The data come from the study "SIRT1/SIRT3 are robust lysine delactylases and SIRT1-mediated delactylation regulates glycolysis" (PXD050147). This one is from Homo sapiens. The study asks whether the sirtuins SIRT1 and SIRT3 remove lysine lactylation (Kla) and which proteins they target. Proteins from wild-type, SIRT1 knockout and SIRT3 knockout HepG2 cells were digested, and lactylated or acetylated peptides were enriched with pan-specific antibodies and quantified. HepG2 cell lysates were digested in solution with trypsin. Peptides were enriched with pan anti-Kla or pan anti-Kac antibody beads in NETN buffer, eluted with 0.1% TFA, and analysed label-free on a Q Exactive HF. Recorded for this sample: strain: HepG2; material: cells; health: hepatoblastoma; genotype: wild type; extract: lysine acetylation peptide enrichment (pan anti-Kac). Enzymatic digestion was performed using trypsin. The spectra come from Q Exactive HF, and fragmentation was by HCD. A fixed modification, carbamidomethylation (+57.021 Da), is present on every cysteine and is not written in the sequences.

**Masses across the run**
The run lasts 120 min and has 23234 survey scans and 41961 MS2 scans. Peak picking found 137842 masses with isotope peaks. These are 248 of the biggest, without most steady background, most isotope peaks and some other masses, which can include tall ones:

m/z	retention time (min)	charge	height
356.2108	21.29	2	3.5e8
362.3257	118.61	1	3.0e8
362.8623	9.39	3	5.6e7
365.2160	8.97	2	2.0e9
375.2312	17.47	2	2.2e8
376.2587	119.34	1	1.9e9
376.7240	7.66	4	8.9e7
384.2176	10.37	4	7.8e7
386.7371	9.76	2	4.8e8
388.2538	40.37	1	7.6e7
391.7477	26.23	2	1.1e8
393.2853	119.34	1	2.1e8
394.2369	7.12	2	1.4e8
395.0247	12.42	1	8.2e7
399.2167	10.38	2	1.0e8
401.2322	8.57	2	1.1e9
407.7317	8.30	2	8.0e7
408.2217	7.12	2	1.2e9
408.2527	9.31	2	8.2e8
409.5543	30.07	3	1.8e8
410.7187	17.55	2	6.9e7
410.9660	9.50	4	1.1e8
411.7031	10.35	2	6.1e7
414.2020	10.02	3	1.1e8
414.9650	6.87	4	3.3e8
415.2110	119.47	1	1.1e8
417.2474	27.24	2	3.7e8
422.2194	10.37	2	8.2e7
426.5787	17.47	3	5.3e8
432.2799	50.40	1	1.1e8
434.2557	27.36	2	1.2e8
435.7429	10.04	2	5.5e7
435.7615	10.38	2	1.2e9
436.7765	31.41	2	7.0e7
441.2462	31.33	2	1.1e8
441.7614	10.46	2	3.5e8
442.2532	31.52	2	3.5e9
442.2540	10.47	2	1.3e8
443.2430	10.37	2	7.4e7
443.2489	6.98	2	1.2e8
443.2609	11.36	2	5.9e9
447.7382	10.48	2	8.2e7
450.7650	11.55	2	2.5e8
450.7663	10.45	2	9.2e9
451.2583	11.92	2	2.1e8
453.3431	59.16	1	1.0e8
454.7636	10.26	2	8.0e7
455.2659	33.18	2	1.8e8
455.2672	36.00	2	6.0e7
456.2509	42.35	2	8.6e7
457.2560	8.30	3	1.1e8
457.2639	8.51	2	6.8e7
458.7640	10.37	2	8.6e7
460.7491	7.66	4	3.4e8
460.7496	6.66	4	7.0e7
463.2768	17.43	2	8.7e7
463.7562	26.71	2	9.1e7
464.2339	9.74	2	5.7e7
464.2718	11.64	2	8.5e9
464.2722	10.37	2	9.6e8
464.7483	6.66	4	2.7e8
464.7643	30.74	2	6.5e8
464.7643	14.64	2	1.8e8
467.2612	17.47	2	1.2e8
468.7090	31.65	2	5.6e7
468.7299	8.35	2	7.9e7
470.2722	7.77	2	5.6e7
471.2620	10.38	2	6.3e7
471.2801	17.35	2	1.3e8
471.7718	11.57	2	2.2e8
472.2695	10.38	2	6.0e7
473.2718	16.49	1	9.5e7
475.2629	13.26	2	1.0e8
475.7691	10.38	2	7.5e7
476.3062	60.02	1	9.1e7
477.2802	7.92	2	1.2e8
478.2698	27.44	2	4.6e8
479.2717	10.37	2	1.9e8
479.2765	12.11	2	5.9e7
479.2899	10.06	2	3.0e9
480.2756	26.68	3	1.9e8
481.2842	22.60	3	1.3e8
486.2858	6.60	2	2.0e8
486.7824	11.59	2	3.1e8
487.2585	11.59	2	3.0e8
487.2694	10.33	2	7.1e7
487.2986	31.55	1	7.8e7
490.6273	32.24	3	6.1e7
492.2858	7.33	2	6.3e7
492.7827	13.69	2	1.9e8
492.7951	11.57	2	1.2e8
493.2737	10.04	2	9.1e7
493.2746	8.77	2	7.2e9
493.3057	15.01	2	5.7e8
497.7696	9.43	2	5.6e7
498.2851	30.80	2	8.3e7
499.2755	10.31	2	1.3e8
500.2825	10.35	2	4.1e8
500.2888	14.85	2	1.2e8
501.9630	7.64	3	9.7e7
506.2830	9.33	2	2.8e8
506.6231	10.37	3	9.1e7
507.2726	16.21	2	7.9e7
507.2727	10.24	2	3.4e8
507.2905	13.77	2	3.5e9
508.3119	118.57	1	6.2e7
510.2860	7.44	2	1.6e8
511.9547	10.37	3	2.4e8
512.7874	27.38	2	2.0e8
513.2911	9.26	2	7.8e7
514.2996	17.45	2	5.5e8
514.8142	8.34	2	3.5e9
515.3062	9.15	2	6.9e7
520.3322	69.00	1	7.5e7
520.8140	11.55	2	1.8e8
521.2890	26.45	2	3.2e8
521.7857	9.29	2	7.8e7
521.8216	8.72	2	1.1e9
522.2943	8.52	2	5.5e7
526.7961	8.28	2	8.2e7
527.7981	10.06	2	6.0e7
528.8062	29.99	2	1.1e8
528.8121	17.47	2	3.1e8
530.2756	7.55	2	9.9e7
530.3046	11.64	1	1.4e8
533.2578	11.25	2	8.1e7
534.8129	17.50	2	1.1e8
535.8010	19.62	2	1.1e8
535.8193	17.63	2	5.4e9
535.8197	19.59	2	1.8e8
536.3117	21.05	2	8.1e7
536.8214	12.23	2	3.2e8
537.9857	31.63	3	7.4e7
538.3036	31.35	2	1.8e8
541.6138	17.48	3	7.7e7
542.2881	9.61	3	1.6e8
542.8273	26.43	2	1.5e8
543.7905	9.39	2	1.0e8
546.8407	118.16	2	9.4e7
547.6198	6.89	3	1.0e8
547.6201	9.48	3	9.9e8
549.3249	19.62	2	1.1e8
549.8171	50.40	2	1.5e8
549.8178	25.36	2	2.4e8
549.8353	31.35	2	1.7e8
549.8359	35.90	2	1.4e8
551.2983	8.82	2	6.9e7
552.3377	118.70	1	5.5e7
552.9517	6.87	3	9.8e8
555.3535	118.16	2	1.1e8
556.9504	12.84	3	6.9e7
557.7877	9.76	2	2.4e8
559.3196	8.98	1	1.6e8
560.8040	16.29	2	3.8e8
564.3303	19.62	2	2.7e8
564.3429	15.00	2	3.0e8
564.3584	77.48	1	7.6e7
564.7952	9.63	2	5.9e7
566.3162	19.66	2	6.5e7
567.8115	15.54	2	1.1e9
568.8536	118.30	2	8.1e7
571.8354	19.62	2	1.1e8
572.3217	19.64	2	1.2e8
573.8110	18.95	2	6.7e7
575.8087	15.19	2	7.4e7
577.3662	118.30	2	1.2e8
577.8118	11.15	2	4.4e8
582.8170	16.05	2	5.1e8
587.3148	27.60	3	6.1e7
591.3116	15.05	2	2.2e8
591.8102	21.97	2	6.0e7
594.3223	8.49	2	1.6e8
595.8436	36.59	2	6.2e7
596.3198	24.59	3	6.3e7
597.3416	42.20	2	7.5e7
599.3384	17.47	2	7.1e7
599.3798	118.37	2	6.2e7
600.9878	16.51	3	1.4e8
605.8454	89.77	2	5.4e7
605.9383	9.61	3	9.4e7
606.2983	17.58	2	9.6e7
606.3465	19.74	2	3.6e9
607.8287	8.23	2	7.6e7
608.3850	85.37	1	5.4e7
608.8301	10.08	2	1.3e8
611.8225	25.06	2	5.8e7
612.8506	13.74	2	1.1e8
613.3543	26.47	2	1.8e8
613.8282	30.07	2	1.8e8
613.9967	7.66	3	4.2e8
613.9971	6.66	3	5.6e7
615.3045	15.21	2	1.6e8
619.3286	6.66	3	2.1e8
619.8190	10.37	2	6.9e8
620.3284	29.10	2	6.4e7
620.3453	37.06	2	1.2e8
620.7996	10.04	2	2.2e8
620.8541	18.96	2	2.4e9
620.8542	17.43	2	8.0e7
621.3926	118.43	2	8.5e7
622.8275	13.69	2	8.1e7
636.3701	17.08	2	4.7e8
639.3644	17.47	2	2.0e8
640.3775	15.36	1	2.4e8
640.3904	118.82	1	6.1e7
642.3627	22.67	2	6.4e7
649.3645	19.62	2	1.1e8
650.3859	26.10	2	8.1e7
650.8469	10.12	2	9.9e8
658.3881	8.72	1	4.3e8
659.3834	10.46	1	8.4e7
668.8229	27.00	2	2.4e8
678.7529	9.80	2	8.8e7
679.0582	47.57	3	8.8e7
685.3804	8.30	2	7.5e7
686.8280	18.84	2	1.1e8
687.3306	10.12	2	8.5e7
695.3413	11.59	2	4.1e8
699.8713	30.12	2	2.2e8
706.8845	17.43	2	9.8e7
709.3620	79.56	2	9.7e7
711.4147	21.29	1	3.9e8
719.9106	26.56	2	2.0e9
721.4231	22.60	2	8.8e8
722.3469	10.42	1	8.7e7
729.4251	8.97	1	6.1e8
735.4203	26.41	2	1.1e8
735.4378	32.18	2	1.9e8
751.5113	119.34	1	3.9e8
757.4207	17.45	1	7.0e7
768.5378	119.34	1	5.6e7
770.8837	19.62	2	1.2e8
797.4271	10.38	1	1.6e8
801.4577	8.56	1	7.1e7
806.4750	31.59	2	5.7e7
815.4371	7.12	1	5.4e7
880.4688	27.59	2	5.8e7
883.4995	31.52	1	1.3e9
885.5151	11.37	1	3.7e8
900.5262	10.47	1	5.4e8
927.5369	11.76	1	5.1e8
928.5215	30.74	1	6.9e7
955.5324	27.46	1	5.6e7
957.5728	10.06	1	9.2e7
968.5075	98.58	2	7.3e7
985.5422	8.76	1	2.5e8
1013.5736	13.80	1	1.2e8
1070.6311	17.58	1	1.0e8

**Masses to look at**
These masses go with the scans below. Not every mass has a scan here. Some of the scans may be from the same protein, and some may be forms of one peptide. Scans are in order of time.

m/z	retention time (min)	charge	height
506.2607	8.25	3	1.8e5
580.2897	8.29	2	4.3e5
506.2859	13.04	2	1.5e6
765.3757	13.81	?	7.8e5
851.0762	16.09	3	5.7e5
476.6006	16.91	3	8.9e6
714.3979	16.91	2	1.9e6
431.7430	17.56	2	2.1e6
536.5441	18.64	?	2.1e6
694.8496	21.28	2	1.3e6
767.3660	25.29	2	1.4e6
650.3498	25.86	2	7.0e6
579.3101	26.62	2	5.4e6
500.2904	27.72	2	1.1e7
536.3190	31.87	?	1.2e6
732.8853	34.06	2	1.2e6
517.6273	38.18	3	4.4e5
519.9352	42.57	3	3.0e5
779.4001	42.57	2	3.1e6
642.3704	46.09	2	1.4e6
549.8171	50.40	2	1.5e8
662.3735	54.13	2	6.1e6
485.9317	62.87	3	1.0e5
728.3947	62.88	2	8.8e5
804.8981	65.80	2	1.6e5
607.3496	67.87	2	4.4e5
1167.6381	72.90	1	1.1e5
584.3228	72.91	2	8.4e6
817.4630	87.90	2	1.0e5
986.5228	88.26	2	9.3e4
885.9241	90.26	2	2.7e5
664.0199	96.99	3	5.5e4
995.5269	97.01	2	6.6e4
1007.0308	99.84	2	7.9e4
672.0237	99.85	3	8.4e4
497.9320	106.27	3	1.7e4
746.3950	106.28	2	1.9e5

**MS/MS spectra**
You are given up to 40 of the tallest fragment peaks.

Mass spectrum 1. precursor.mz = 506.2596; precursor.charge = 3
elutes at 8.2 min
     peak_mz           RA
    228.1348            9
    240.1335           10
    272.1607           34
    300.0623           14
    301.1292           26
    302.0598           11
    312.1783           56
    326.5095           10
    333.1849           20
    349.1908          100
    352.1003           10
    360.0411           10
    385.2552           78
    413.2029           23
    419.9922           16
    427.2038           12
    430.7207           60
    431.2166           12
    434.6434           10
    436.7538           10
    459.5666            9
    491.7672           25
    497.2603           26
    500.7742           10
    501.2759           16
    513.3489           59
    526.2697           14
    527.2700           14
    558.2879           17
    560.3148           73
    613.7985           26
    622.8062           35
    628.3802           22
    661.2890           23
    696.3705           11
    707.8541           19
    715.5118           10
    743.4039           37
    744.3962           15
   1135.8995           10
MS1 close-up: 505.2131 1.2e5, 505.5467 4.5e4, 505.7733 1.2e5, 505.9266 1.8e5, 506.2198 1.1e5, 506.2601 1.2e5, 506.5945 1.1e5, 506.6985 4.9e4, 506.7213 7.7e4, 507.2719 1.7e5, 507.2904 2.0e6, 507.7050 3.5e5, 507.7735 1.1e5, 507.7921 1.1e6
Proposed sequence: TK[Acetyl]EDEKDDKPIR selected as M+1
Match confidence: 0.99
Peak labels: 272.1607 b2; 385.2552 y3; 491.7672 y8-18^2; 500.7742 y8^2; 501.2759 y8^2 iso1; 513.3489 y4; 558.2879 y9^2; 613.7985 y10-18^2; 622.8062 y10^2; 628.3802 y5; 707.8541 y11^2; 743.4039 y6

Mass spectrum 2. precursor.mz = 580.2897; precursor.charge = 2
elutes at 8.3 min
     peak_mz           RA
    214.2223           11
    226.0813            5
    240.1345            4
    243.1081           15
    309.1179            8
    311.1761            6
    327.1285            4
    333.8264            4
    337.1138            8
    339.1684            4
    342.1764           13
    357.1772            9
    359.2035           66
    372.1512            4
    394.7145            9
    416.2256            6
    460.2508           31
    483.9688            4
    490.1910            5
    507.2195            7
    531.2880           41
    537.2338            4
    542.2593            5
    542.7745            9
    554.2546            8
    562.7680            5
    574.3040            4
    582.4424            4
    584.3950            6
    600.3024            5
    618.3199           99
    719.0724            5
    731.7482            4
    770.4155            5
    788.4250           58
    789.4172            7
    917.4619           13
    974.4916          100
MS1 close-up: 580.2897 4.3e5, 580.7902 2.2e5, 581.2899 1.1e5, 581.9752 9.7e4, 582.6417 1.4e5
Proposed sequence: GQGEK[Acetyl]SATPSR
Match confidence: 0.99
Peak labels: 226.0813 b3-17; 243.1081 b3; 339.1684 GEK[Acetyl]-18 internal; 342.1764 y3-17; 357.1772 GEK[Acetyl] internal; 359.2035 y3; 372.1512 b4; 394.7145 y7^2; 460.2508 y4; 531.2880 y5; 542.2593 b5; 542.7745 y10-18^2; 618.3199 y6; 770.4155 y7-18; 788.4250 y7; 917.4619 y8; 974.4916 y9

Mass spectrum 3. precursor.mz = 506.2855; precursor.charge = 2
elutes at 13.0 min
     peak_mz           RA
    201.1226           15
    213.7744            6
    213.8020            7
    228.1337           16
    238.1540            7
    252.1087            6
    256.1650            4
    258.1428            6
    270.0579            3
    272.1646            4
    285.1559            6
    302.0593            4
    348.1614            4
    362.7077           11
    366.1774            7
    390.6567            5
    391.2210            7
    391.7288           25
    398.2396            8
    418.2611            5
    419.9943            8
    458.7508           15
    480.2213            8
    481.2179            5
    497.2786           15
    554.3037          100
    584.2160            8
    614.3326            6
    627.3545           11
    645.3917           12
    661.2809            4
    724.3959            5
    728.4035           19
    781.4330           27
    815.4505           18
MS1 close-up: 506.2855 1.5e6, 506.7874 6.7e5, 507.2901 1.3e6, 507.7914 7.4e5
Proposed sequence: no reliable match

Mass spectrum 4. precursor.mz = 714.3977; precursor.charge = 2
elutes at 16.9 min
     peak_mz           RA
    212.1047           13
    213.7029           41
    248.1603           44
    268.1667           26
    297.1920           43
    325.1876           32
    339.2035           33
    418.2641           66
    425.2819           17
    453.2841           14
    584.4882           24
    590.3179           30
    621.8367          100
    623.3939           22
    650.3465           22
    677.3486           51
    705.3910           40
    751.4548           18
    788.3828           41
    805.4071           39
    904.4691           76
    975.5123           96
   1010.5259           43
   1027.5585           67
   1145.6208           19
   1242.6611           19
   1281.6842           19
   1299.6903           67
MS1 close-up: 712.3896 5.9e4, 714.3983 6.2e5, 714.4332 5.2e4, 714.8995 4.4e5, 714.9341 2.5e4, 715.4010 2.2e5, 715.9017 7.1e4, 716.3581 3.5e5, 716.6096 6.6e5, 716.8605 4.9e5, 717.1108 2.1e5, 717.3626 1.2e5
Proposed sequence: KGPGLAVQSGDK[Acetyl]TK
Match confidence: 0.98
Peak labels: 212.1047 GPG internal; 248.1603 y2; 268.1667 PGL internal; 325.1876 GPGL internal; 339.2035 PGLA internal; 418.2641 y3; 453.2841 b5; 590.3179 y5; 621.8367 y12^2; 623.3939 b7; 650.3465 y13^2; 677.3486 y6; 705.3910 prec-18^2; 751.4548 b8; 788.3828 y7-17; 805.4071 y7; 904.4691 y8; 975.5123 y9; 1010.5259 b11; 1145.6208 y11; 1242.6611 y12; 1281.6842 b13; 1299.6903 y13

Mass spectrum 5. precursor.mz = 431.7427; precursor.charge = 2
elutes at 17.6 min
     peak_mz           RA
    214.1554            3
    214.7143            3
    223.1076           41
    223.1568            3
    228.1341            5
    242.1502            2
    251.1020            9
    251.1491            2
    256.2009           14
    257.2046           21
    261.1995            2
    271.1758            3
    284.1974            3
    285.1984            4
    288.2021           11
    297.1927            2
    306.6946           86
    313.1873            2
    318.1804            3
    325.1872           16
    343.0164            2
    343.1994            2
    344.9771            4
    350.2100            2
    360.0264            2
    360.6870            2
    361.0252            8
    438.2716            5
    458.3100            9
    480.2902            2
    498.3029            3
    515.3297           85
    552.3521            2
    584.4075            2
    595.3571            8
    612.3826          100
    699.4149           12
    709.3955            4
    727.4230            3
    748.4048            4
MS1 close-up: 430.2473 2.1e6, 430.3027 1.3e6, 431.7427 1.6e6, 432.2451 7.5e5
Proposed sequence: YSPGK[Acetyl]LR
Match confidence: 0.95
Peak labels: 223.1076 a2; 228.1341 GK[Acetyl] internal; 251.1020 b2; 256.2009 K[Acetyl]L-28 internal; 271.1758 y2-17; 284.1974 K[Acetyl]L internal; 288.2021 y2; 306.6946 y5^2; 325.1872 PGK[Acetyl] internal; 350.2100 y6^2; 438.2716 PGK[Acetyl]L internal; 458.3100 y3; 498.3029 y4-17; 515.3297 y4; 595.3571 y5-17; 612.3826 y5; 699.4149 y6

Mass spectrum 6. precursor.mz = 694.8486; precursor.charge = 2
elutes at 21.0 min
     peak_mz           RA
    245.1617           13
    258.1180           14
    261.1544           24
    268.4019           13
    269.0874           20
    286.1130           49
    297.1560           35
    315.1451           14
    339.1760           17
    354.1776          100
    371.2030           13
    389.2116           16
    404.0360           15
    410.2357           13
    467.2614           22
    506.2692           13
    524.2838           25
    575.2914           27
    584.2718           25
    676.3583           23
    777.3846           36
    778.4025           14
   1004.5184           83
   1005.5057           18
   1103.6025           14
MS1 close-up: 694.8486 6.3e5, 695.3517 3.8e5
Proposed sequence: NGNVGK[Acetyl]TTWQNK
Match confidence: 0.99
Peak labels: 258.1180 a3; 261.1544 y2; 269.0874 b3-17; 286.1130 b3; 315.1451 WQ internal; 371.2030 y3-18; 389.2116 y3; 575.2914 y4; 777.3846 y6; 1004.5184 y8

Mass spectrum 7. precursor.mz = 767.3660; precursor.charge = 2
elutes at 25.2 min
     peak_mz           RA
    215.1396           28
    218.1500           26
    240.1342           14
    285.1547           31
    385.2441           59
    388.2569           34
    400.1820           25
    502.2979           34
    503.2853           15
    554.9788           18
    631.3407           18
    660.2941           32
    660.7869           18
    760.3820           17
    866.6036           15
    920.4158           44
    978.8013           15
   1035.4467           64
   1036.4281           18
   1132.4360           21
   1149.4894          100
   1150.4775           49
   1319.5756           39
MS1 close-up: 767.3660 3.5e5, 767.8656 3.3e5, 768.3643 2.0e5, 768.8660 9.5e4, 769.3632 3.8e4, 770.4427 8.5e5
Proposed sequence: TLK[Acetyl]NDCEENGLAK
Match confidence: 0.99
Peak labels: 215.1396 b2; 218.1500 y2; 285.1547 K[Acetyl]N internal; 385.2441 b3; 388.2569 y4; 400.1820 K[Acetyl]ND internal; 502.2979 y5; 631.3407 y6; 660.2941 y11^2; 760.3820 y7; 920.4158 y8; 1035.4467 y9; 1149.4894 y10; 1319.5756 y11

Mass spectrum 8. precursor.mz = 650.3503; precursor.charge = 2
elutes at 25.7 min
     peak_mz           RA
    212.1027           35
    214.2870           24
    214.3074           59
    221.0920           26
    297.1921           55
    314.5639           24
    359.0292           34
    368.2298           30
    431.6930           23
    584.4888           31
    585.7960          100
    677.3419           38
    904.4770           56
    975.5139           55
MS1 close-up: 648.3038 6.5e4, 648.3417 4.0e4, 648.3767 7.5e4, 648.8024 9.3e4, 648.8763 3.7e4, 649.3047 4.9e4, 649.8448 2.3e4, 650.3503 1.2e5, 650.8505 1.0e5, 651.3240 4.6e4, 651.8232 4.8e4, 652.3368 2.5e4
Compared with scan 4, the neutral mass is about 128.09 Da lighter. Shared peaks include scan 4's y6, y8 and y9.
Proposed sequence: GPGLAVQSGDK[Acetyl]TK
Match confidence: 0.75
Could also be: GPGLAVQSGDKTK[Acetyl], probability 0.15
The doubt is over which residue is modified.
Peak labels under the best match: 212.1027 b3; 677.3419 y6; 904.4770 y8; 975.5139 y9

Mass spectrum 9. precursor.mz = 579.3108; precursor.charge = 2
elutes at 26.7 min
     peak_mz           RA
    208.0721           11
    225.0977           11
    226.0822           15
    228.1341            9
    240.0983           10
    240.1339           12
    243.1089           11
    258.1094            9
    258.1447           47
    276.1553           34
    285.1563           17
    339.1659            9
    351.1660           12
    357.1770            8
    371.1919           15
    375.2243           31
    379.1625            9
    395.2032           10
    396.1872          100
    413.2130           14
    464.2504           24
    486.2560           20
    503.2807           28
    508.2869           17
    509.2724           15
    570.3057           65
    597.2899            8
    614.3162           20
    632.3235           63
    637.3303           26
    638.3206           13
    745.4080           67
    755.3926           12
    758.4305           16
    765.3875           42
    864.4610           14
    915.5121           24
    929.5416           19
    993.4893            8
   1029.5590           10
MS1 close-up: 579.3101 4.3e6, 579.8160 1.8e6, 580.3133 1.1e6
Proposed sequence: QNK[Acetyl]LEQVEK
Match confidence: 0.99
Peak labels: 225.0977 b2-18; 226.0822 b2-17; 228.1341 QV internal; 240.0983 EQ-18 internal; 243.1089 b2; 258.1094 EQ internal; 258.1447 y2-18; 276.1553 y2; 285.1563 NK[Acetyl] internal; 339.1659 EQV-18 internal; 357.1770 EQV internal; 371.1919 LEQ internal; 375.2243 y3; 395.2032 b3-18; 396.1872 b3-17; 413.2130 b3; 486.2560 y4-17; 503.2807 y4; 508.2869 b4-18; 509.2724 b4-17; 570.3057 prec-18^2; 614.3162 y5-18; 632.3235 y5; 637.3303 b5-18; 638.3206 b5-17; 745.4080 y6; 765.3875 b6-18; 864.4610 b7-18; 915.5121 y7; 993.4893 b8-18; 1029.5590 y8

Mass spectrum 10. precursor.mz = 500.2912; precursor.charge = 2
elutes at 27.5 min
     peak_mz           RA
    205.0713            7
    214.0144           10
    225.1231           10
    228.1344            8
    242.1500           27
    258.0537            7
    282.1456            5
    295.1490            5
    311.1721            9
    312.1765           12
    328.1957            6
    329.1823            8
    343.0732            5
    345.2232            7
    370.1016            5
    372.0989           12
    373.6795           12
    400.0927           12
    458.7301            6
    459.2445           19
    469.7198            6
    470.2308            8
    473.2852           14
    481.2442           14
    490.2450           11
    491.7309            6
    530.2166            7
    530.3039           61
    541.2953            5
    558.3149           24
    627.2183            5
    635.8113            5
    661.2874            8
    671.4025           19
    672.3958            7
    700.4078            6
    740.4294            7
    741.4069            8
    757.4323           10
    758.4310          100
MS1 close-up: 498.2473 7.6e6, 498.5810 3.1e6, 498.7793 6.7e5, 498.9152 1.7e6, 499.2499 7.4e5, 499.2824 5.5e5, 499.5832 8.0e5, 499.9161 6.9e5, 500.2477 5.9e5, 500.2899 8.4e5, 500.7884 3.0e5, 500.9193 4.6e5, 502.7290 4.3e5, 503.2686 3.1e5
Proposed sequence: AK[Acetyl]SIVFHR
Match confidence: 0.98
Peak labels: 225.1231 b2-17; 242.1500 b2; 295.1490 y2-17; 311.1721 b3-18; 312.1765 y2; 329.1823 b3; 459.2445 y3; 558.3149 y4; 671.4025 y5; 741.4069 y6-17; 758.4310 y6

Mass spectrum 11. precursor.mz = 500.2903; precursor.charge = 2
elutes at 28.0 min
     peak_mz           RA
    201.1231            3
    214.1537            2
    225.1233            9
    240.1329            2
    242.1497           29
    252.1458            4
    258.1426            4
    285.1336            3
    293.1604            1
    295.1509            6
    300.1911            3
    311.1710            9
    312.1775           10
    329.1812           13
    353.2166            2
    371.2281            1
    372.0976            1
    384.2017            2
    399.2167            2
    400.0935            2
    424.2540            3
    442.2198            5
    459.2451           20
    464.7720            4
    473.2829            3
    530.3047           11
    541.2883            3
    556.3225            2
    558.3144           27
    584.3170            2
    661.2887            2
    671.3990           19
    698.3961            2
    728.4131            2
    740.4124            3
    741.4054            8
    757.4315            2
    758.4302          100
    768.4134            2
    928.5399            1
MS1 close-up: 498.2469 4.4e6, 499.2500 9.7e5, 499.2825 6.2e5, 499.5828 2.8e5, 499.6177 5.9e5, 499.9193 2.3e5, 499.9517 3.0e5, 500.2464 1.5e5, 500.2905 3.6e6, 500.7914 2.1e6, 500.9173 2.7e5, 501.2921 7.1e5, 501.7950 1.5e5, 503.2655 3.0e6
The same precursor as scan 10. Shared peaks include scan 10's b2, b3, y2, y3, y4, y5 and y6.
Proposed sequence: AK[Acetyl]SIVFHR
Match confidence: 0.99
Peak labels: 201.1231 SI internal; 214.1537 a2; 225.1233 b2-17; 240.1329 K[Acetyl]S-18 internal; 242.1497 b2; 258.1426 K[Acetyl]S internal; 285.1336 FH internal; 295.1509 y2-17; 300.1911 SIV internal; 311.1710 b3-18; 312.1775 y2; 329.1812 b3; 353.2166 K[Acetyl]SI-18 internal; 371.2281 K[Acetyl]SI internal; 384.2017 VFH internal; 424.2540 b4-18; 442.2198 y3-17; 459.2451 y3; 464.7720 y7^2; 541.2883 y4-17; 558.3144 y4; 671.3990 y5; 740.4124 y6-18; 741.4054 y6-17; 758.4302 y6; 928.5399 y7

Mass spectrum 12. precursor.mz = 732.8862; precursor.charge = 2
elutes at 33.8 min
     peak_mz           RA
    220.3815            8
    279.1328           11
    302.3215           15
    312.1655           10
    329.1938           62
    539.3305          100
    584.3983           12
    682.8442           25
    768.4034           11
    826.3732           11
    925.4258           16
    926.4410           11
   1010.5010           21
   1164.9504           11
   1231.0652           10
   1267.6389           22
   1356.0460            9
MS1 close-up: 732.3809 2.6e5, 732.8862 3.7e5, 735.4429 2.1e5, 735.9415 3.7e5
Proposed sequence: VPSK[Acetyl]NQNDPLPGR selected as M+1
Match confidence: 0.99
Peak labels: 312.1655 y3-17; 329.1938 y3; 539.3305 y5; 682.8442 y12^2; 768.4034 y7; 925.4258 b8; 1010.5010 y9; 1267.6389 y11

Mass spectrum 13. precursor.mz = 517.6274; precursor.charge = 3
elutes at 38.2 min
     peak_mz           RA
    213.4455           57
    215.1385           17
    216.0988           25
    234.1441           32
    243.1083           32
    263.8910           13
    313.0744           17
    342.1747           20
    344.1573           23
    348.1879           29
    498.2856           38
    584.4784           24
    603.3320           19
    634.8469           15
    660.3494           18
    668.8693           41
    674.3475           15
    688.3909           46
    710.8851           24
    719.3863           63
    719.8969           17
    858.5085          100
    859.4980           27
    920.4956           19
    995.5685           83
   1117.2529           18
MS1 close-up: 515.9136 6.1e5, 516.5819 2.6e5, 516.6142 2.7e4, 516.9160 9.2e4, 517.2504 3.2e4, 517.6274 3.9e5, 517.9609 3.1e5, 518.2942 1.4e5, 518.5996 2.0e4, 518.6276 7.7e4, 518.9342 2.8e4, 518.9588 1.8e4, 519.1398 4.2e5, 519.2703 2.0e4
Proposed sequence: ITNQVHGLK[Acetyl]GLNSK
Match confidence: 0.98
Peak labels: 215.1385 b2; 216.0988 TN internal; 234.1441 y2; 243.1083 NQ internal; 342.1747 NQV internal; 344.1573 TNQ internal; 348.1879 y3; 498.2856 y9^2; 603.3320 y11-17^2; 660.3494 y12-17^2; 668.8693 y12^2; 688.3909 y6; 710.8851 y13-17^2; 719.3863 y13^2; 858.5085 y8; 995.5685 y9

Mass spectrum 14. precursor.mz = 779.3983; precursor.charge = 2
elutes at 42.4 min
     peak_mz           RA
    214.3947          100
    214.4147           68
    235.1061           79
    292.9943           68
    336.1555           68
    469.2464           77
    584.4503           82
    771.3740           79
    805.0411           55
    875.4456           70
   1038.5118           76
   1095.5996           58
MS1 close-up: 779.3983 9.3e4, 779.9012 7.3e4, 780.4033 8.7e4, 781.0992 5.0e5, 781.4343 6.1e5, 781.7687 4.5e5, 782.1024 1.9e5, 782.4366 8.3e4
Proposed sequence: YATALYSAASK[Acetyl]QNK
Match confidence: 0.85
Could also be: YATALYSAASKQNK[Acetyl], probability 0.05
The doubt is over which residue is modified.
Peak labels under the best match: 235.1061 b2; 336.1555 b3; 875.4456 y8; 1038.5118 y9

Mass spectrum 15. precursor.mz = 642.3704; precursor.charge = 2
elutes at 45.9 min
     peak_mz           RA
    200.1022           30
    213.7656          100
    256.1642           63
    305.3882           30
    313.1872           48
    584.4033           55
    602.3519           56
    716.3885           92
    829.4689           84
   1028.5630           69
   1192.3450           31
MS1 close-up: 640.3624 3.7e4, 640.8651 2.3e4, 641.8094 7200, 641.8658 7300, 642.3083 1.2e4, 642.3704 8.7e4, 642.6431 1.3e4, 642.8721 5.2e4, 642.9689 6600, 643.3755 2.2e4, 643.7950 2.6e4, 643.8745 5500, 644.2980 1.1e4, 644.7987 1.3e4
Proposed sequence: AAIAQLNGK[Acetyl]EVK
Match confidence: 0.85
Could also be: AAIAQLNGKEVK[Acetyl], probability 0.05
The doubt is over which residue is modified.
Peak labels under the best match: 200.1022 AQ internal; 256.1642 b3; 313.1872 IAQ internal; 602.3519 y5; 716.3885 y6; 829.4689 y7; 1028.5630 y9

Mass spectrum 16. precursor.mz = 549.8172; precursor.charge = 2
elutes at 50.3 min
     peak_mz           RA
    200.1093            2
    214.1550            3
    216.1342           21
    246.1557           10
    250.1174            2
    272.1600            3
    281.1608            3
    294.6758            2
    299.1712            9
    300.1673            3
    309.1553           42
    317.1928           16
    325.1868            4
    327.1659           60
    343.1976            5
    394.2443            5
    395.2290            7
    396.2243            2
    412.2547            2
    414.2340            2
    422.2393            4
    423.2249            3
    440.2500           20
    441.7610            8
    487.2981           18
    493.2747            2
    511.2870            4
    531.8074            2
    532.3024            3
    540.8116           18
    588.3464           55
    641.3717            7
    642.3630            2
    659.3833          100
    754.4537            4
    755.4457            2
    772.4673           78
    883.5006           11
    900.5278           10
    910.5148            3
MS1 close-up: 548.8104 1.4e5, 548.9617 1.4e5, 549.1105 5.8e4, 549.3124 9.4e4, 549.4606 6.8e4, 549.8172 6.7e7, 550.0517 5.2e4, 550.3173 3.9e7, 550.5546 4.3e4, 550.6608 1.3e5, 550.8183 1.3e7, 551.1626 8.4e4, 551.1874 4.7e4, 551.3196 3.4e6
Proposed sequence: APAK[Lactyl]ATNVVR
Match confidence: 0.40
Peak labels: 272.1600 AK[Lactyl] internal; 294.6758 y5^2; 343.1976 AK[Lactyl]A internal; 412.2547 a4; 414.2340 TNVV internal; 422.2393 b4-18; 423.2249 b4-17; 440.2500 b4; 487.2981 y4; 493.2747 b5-18; 511.2870 b5; 540.8116 prec-18^2; 588.3464 y5; 641.3717 y6-18; 642.3630 y6-17; 659.3833 y6

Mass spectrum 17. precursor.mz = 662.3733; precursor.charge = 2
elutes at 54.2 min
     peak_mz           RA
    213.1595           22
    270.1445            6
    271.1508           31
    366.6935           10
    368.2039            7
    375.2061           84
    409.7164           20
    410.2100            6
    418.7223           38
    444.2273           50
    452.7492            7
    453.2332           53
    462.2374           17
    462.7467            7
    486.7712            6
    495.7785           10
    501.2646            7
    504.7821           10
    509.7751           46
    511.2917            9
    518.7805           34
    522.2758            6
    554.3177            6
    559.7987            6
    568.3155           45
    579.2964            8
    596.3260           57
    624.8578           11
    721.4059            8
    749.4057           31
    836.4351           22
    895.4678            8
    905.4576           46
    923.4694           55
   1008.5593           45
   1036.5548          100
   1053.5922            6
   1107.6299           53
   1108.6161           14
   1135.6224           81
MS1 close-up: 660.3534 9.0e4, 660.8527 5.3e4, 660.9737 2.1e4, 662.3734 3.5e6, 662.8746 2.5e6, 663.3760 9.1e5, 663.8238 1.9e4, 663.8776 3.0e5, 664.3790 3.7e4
Proposed sequence: RNPPGGK[Acetyl]SSLVLG
Match confidence: 0.99
Peak labels: 213.1595 LV internal; 271.1508 b2; 366.6935 b7-17^2; 368.2039 b3; 375.2061 b7^2; 409.7164 b8-18^2; 410.2100 b8-17^2; 418.7223 b8^2; 453.2332 b9-18^2; 462.2374 b9^2; 509.7751 b10-18^2; 518.7805 b10^2; 522.2758 b5; 559.7987 b11-17^2; 568.3155 b11^2; 579.2964 b6; 624.8578 b12^2; 721.4059 a7; 749.4057 b7; 836.4351 b8; 895.4678 a9; 905.4576 b9-18; 923.4694 b9; 1008.5593 a10; 1036.5548 b10; 1053.5922 y11; 1107.6299 a11; 1135.6224 b11

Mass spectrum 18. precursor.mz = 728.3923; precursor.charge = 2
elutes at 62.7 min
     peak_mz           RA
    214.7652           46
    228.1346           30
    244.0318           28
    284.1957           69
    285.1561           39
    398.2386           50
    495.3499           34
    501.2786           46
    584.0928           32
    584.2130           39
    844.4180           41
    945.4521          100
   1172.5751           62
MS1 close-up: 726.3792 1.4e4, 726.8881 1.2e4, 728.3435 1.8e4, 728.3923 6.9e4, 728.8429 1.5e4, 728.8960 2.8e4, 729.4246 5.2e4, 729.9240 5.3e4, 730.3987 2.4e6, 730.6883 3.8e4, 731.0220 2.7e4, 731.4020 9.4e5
Proposed sequence: LK[Acetyl]NITLDDASAPR
Match confidence: 0.90
Peak labels: 228.1346 NI internal; 284.1957 b2; 285.1561 K[Acetyl]N internal; 398.2386 b3; 501.2786 y5; 844.4180 y8; 945.4521 y9; 1172.5751 y11

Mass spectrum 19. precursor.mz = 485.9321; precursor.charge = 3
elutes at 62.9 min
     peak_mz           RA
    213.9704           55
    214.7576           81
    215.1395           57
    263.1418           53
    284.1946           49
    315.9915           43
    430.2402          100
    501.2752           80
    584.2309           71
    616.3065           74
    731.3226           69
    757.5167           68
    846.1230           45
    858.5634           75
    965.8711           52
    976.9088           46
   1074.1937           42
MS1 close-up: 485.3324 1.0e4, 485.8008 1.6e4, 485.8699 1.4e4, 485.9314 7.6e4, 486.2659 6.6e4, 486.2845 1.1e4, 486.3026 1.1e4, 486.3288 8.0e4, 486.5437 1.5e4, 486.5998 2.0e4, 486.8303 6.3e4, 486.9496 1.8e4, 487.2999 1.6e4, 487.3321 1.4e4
Proposed sequence: LK[Acetyl]NITLDDASAPR
Match confidence: 0.90
Peak labels: 284.1946 b2; 430.2402 y4; 501.2752 y5; 616.3065 y6; 731.3226 y7

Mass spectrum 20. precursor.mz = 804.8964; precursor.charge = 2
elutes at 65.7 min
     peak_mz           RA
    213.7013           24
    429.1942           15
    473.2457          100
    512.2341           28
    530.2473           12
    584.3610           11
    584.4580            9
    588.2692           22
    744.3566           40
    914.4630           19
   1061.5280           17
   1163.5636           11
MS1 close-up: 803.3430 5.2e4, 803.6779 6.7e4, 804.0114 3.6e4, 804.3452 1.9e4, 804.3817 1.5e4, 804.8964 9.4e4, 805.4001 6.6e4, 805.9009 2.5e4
Proposed sequence: [Acetyl]-TTTTTFK[Acetyl]GVDPNSR
Match confidence: 0.90
Peak labels: 429.1942 b4-18; 473.2457 y4; 530.2473 b5-18; 588.2692 y5; 744.3566 y7; 914.4630 y8; 1061.5280 y9

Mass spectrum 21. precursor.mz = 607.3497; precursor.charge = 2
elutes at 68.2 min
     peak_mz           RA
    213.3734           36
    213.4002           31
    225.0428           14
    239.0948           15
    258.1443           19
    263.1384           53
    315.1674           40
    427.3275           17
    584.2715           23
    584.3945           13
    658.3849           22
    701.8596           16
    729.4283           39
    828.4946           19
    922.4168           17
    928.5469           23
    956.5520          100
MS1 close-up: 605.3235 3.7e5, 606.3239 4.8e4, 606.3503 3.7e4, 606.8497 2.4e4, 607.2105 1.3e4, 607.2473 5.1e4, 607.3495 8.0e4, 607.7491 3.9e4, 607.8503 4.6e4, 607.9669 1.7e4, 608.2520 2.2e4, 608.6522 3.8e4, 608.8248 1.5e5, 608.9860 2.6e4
Proposed sequence: SK[Acetyl]GAVAIADAIR
Match confidence: 0.90
Peak labels: 258.1443 b2; 315.1674 b3; 658.3849 y6; 729.4283 y7; 828.4946 y8; 956.5520 y10

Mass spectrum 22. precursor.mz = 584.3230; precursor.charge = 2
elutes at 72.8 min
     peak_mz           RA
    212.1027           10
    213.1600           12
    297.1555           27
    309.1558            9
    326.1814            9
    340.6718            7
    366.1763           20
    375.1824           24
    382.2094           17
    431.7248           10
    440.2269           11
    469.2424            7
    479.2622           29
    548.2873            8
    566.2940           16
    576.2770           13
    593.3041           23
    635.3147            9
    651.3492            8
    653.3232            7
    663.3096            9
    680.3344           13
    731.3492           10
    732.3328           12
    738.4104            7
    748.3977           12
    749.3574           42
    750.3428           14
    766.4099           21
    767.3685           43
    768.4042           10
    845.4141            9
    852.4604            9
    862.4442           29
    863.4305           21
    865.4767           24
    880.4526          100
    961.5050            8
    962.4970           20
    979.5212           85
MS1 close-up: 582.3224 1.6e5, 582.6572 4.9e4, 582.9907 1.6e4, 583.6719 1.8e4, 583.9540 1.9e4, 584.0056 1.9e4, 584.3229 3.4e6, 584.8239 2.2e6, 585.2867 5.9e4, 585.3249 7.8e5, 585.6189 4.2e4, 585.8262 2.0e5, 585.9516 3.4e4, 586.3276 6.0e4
Compared with scan 17, the neutral mass is about 156.10 Da lighter. Shifted by that mass, divided by the ion's charge: that scan's b3 to 212.1027 (b2 here), b5 to 366.1763 (b4 here), b7 to 593.3041 (b6 here), b7^2 to 297.1555 (b6^2 here), b8 to 680.3344 (b7 here).
Proposed sequence: NPPGGK[Acetyl]SSLVLG
Match confidence: 0.99
Peak labels: 212.1027 b2; 213.1600 LV internal; 297.1555 b6^2; 309.1558 b3; 340.6718 b7^2; 366.1763 b4; 375.1824 b8-18^2; 382.2094 PGGK[Acetyl] internal; 431.7248 b9-18^2; 469.2424 PGGK[Acetyl]S internal; 479.2622 PPGGK[Acetyl] internal; 566.2940 PPGGK[Acetyl]S internal; 576.2770 b6-17; 593.3041 b6; 663.3096 b7-17; 680.3344 b7; 749.3574 b8-18; 750.3428 b8-17; 767.3685 b8; 852.4604 a9; 862.4442 b9-18; 863.4305 b9-17; 880.4526 b9; 961.5050 b10-18; 962.4970 b10-17; 979.5212 b10

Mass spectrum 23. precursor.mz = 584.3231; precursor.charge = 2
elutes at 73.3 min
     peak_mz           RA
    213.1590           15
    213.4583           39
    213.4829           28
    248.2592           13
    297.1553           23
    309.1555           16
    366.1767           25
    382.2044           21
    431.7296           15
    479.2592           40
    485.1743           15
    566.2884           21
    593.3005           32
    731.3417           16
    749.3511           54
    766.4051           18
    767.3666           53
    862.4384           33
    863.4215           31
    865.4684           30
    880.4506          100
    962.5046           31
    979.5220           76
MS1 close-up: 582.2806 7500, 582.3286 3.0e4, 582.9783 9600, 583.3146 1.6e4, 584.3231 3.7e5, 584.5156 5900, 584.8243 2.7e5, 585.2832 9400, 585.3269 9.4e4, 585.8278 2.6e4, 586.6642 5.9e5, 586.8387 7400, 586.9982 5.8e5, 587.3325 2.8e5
The same precursor as scan 22. Recurring here: scan 22's b3, b4, b6, b6^2, b8, b9 and b10.
Proposed sequence: NPPGGK[Acetyl]SSLVLG
Match confidence: 0.95
Peak labels: 213.1590 LV internal; 297.1553 b6^2; 309.1555 b3; 366.1767 b4; 479.2592 PPGGK[Acetyl] internal; 566.2884 PPGGK[Acetyl]S internal; 593.3005 b6; 749.3511 b8-18; 767.3666 b8; 862.4384 b9-18; 863.4215 b9-17; 880.4506 b9; 979.5220 b10

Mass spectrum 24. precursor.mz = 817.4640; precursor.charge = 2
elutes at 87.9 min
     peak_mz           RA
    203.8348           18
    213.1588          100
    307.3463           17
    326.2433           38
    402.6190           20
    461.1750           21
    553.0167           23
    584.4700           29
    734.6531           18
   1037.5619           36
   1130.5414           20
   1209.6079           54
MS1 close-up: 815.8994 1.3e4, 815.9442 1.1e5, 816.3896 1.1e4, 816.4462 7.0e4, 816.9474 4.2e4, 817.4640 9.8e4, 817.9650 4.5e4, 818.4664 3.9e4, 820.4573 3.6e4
Proposed sequence: LVLVGDGGTGK[Acetyl]TTFVK
Match confidence: 0.80
Could also be: LVLVGDGGTGKTTFVK[Acetyl], probability 0.10
The doubt is over which residue is modified.
Peak labels under the best match: 213.1588 b2; 326.2433 b3; 1037.5619 y10; 1209.6079 y12

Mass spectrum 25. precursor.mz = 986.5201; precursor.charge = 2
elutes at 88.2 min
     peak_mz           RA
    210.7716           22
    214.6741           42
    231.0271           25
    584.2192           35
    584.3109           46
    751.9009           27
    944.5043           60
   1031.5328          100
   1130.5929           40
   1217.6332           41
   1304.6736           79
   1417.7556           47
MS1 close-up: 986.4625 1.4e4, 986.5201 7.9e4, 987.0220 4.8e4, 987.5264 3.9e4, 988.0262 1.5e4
Proposed sequence: AASDPLLSSVSPAVSK[Acetyl]ASSR
Match confidence: 0.90
Peak labels: 944.5043 y9; 1031.5328 y10; 1130.5929 y11; 1217.6332 y12; 1304.6736 y13; 1417.7556 y14

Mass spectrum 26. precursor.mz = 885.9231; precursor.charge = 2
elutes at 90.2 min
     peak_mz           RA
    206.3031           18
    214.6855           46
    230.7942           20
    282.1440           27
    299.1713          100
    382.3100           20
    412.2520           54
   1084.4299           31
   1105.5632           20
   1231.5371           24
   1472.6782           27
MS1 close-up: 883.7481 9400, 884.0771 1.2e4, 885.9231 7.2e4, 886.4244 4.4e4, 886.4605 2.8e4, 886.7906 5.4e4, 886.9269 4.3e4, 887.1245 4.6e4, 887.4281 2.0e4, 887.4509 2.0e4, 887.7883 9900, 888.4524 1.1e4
Proposed sequence: K[Acetyl]QIQFADDMQEFTK
Match confidence: 0.60
Peak labels: 282.1440 b2-17; 299.1713 b2; 412.2520 b3; 1231.5371 y10; 1472.6782 y12

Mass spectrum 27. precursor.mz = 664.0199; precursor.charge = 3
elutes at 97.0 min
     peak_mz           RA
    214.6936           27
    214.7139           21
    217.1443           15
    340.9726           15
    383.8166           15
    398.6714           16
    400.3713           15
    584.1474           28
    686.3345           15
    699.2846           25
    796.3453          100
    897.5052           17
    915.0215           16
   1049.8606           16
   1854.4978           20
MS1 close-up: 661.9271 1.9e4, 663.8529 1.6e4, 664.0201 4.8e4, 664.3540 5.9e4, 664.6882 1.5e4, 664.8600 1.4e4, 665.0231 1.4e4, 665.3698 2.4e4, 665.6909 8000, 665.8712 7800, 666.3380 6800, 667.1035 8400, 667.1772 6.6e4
Proposed sequence: AVVK[Acetyl]TDIQIALPSGCYGR
Match confidence: 0.55
Peak labels: 398.6714 y7^2; 699.2846 y6; 796.3453 y7; 897.5052 b8

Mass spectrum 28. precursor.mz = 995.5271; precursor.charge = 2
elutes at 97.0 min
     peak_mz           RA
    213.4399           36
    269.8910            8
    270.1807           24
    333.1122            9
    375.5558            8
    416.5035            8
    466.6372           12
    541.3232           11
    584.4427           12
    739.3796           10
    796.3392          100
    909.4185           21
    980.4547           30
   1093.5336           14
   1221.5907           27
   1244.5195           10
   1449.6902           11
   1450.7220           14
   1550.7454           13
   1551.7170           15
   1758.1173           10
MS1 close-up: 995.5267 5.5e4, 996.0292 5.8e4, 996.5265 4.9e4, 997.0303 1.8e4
Proposed sequence: AVVK[Acetyl]TDIQIALPSGCYGR
Match confidence: 0.90
Peak labels: 270.1807 b3; 541.3232 b10^2; 796.3392 y7; 909.4185 y8; 980.4547 y9; 1093.5336 y10; 1221.5907 y11; 1449.6902 y13; 1550.7454 y14

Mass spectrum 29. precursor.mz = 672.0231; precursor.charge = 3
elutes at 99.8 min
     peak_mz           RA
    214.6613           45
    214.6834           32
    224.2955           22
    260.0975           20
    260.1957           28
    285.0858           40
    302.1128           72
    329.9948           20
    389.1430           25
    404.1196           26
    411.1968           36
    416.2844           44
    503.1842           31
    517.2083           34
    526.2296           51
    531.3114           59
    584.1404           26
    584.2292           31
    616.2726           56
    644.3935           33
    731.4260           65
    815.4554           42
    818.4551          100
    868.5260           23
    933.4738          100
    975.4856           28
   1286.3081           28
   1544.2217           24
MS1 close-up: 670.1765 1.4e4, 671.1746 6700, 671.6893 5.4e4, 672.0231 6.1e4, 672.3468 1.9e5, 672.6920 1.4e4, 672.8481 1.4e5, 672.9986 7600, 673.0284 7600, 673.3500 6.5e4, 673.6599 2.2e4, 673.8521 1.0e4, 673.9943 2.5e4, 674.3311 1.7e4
Proposed sequence: VCENIPIVLCGNK[Acetyl]VDIK selected as M+1
Match confidence: 0.90
Peak labels: 260.1957 y2; 389.1430 b3; 404.1196 CEN internal; 503.1842 b4; 616.2726 b5; 644.3935 y5; 815.4554 y7; 975.4856 y8

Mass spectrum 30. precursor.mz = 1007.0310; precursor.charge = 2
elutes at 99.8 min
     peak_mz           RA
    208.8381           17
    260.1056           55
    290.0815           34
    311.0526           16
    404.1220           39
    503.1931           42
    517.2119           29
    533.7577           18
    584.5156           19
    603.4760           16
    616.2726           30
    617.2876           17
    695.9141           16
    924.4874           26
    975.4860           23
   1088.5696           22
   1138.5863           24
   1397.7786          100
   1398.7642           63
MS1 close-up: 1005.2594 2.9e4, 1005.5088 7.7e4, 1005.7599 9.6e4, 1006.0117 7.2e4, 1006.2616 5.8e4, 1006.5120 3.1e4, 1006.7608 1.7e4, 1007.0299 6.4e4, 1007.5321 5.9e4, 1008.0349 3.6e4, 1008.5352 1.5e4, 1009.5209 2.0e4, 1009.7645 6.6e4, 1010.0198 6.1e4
Proposed sequence: VCENIPIVLCGNK[Acetyl]VDIK
Match confidence: 0.75
Could also be: VCENIPIVLCGNKVDIK[Acetyl], probability 0.15
The doubt is over which residue is modified.
Peak labels under the best match: 260.1056 b2; 290.0815 CE internal; 404.1220 CEN internal; 503.1931 b4; 616.2726 b5; 975.4860 y8; 1088.5696 y9; 1397.7786 y12

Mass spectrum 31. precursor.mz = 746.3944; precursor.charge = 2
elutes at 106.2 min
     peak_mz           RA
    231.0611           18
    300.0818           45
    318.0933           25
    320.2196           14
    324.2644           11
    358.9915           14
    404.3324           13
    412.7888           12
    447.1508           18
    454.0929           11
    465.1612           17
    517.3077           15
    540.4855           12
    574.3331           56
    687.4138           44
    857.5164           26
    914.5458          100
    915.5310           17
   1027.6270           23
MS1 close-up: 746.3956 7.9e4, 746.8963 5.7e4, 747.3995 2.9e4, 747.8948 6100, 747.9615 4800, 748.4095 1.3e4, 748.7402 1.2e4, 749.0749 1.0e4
Proposed sequence: DDSFLGK[Acetyl]LGGTLAR
Match confidence: 0.99
Peak labels: 231.0611 b2; 300.0818 b3-18; 318.0933 b3; 447.1508 b4-18; 465.1612 b4; 517.3077 y5; 574.3331 y6; 687.4138 y7; 857.5164 y8; 914.5458 y9; 1027.6270 y10

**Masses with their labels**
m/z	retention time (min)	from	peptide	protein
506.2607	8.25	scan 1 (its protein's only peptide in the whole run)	TK[Acetyl]EDEKDDKPIR selected as M+1	PSMC2 (rests on one peptide)
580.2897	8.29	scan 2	GQGEK[Acetyl]SATPSR	RANGAP1
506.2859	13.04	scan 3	unknown	-
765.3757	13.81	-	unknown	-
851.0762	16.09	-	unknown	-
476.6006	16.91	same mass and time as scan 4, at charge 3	KGPGLAVQSGDK[Acetyl]TK	RBM14
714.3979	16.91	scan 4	KGPGLAVQSGDK[Acetyl]TK	RBM14
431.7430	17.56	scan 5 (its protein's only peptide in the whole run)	YSPGK[Acetyl]LR	MXRA7 (rests on one peptide)
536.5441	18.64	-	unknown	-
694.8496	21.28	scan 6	NGNVGK[Acetyl]TTWQNK	LIMA1
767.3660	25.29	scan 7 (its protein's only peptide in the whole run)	TLK[Acetyl]NDCEENGLAK	HTATSF1 (rests on one peptide)
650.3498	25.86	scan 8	GPGLAVQSGDK[Acetyl]TK (site uncertain)	RBM14
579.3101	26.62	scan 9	QNK[Acetyl]LEQVEK	ATP5PO
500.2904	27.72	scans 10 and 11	AK[Acetyl]SIVFHR	RAN
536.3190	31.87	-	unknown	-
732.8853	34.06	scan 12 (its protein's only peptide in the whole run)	VPSK[Acetyl]NQNDPLPGR selected as M+1	CSDE1 (rests on one peptide)
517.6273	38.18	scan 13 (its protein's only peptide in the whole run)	ITNQVHGLK[Acetyl]GLNSK	PSMD7 (rests on one peptide)
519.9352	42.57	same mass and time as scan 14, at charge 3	YATALYSAASK[Acetyl]QNK (site uncertain)	ATP5PO
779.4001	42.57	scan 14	YATALYSAASK[Acetyl]QNK (site uncertain)	ATP5PO
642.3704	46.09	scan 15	AAIAQLNGK[Acetyl]EVK (site uncertain)	RBM14
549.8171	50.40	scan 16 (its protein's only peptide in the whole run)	APAK[Lactyl]ATNVVR (only a guess)	UGGT2, if the peptide is right (rests on one peptide)
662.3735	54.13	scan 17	RNPPGGK[Acetyl]SSLVLG	JPT1
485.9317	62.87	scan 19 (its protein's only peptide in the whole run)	LK[Acetyl]NITLDDASAPR	CSDE1 (rests on one peptide)
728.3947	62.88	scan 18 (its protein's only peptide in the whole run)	LK[Acetyl]NITLDDASAPR	CSDE1 (rests on one peptide)
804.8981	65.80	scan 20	[Acetyl]-TTTTTFK[Acetyl]GVDPNSR	JPT1
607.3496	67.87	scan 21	SK[Acetyl]GAVAIADAIR	RANGAP1
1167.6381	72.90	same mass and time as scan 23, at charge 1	NPPGGK[Acetyl]SSLVLG	JPT1
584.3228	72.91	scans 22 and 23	NPPGGK[Acetyl]SSLVLG	JPT1
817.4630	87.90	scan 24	LVLVGDGGTGK[Acetyl]TTFVK (site uncertain)	RAN
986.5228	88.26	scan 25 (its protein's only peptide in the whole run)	AASDPLLSSVSPAVSK[Acetyl]ASSR	TFE3 (rests on one peptide)
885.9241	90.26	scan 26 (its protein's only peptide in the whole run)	K[Acetyl]QIQFADDMQEFTK (uncertain)	AHCYL1, if the peptide is right (rests on one peptide)
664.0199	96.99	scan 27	AVVK[Acetyl]TDIQIALPSGCYGR (uncertain)	DUT, if the peptide is right
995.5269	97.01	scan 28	AVVK[Acetyl]TDIQIALPSGCYGR	DUT
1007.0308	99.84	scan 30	VCENIPIVLCGNK[Acetyl]VDIK (site uncertain)	RAN
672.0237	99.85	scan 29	VCENIPIVLCGNK[Acetyl]VDIK selected as M+1	RAN
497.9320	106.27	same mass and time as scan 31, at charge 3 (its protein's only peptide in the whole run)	DDSFLGK[Acetyl]LGGTLAR	PARVA (rests on one peptide)
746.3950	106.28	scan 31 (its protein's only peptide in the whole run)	DDSFLGK[Acetyl]LGGTLAR	PARVA (rests on one peptide)

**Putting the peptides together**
- Scans 2 and 21: 2 peptides of Ran GTPase-activating protein 1 (RANGAP1, P46060). These scans cover residues 278-289 and 402-412 of its 587 residues.
- Scans 4, 8 and 15: 3 peptides of RNA-binding protein 14 (RBM14, Q96PK6). These scans cover residues 127-138 and 153-166 of its 669 residues.
- Scans 9 and 14: 2 peptides of ATP synthase peripheral stalk subunit OSCP, mitochondrial (ATP5PO, P48047). These scans cover residues 41-60 of its 213 residues.
- Scans 10, 11, 24, 29 and 30: 3 peptides of GTP-binding nuclear protein Ran (RAN, P62826). These scans cover residues 13-28, 111-127 and 133-140 of its 216 residues.
- Scans 12, 18 and 19: 2 peptides of Cold shock domain-containing protein E1 (CSDE1, O75534). These scans cover residues 274-286 and 757-769 of its 798 residues.
- Scans 17, 20, 22 and 23: 3 peptides of Jupiter microtubule associated homolog 1 (JPT1, Q9UK76). These scans cover residues 2-15 and 142-154 of its 154 residues.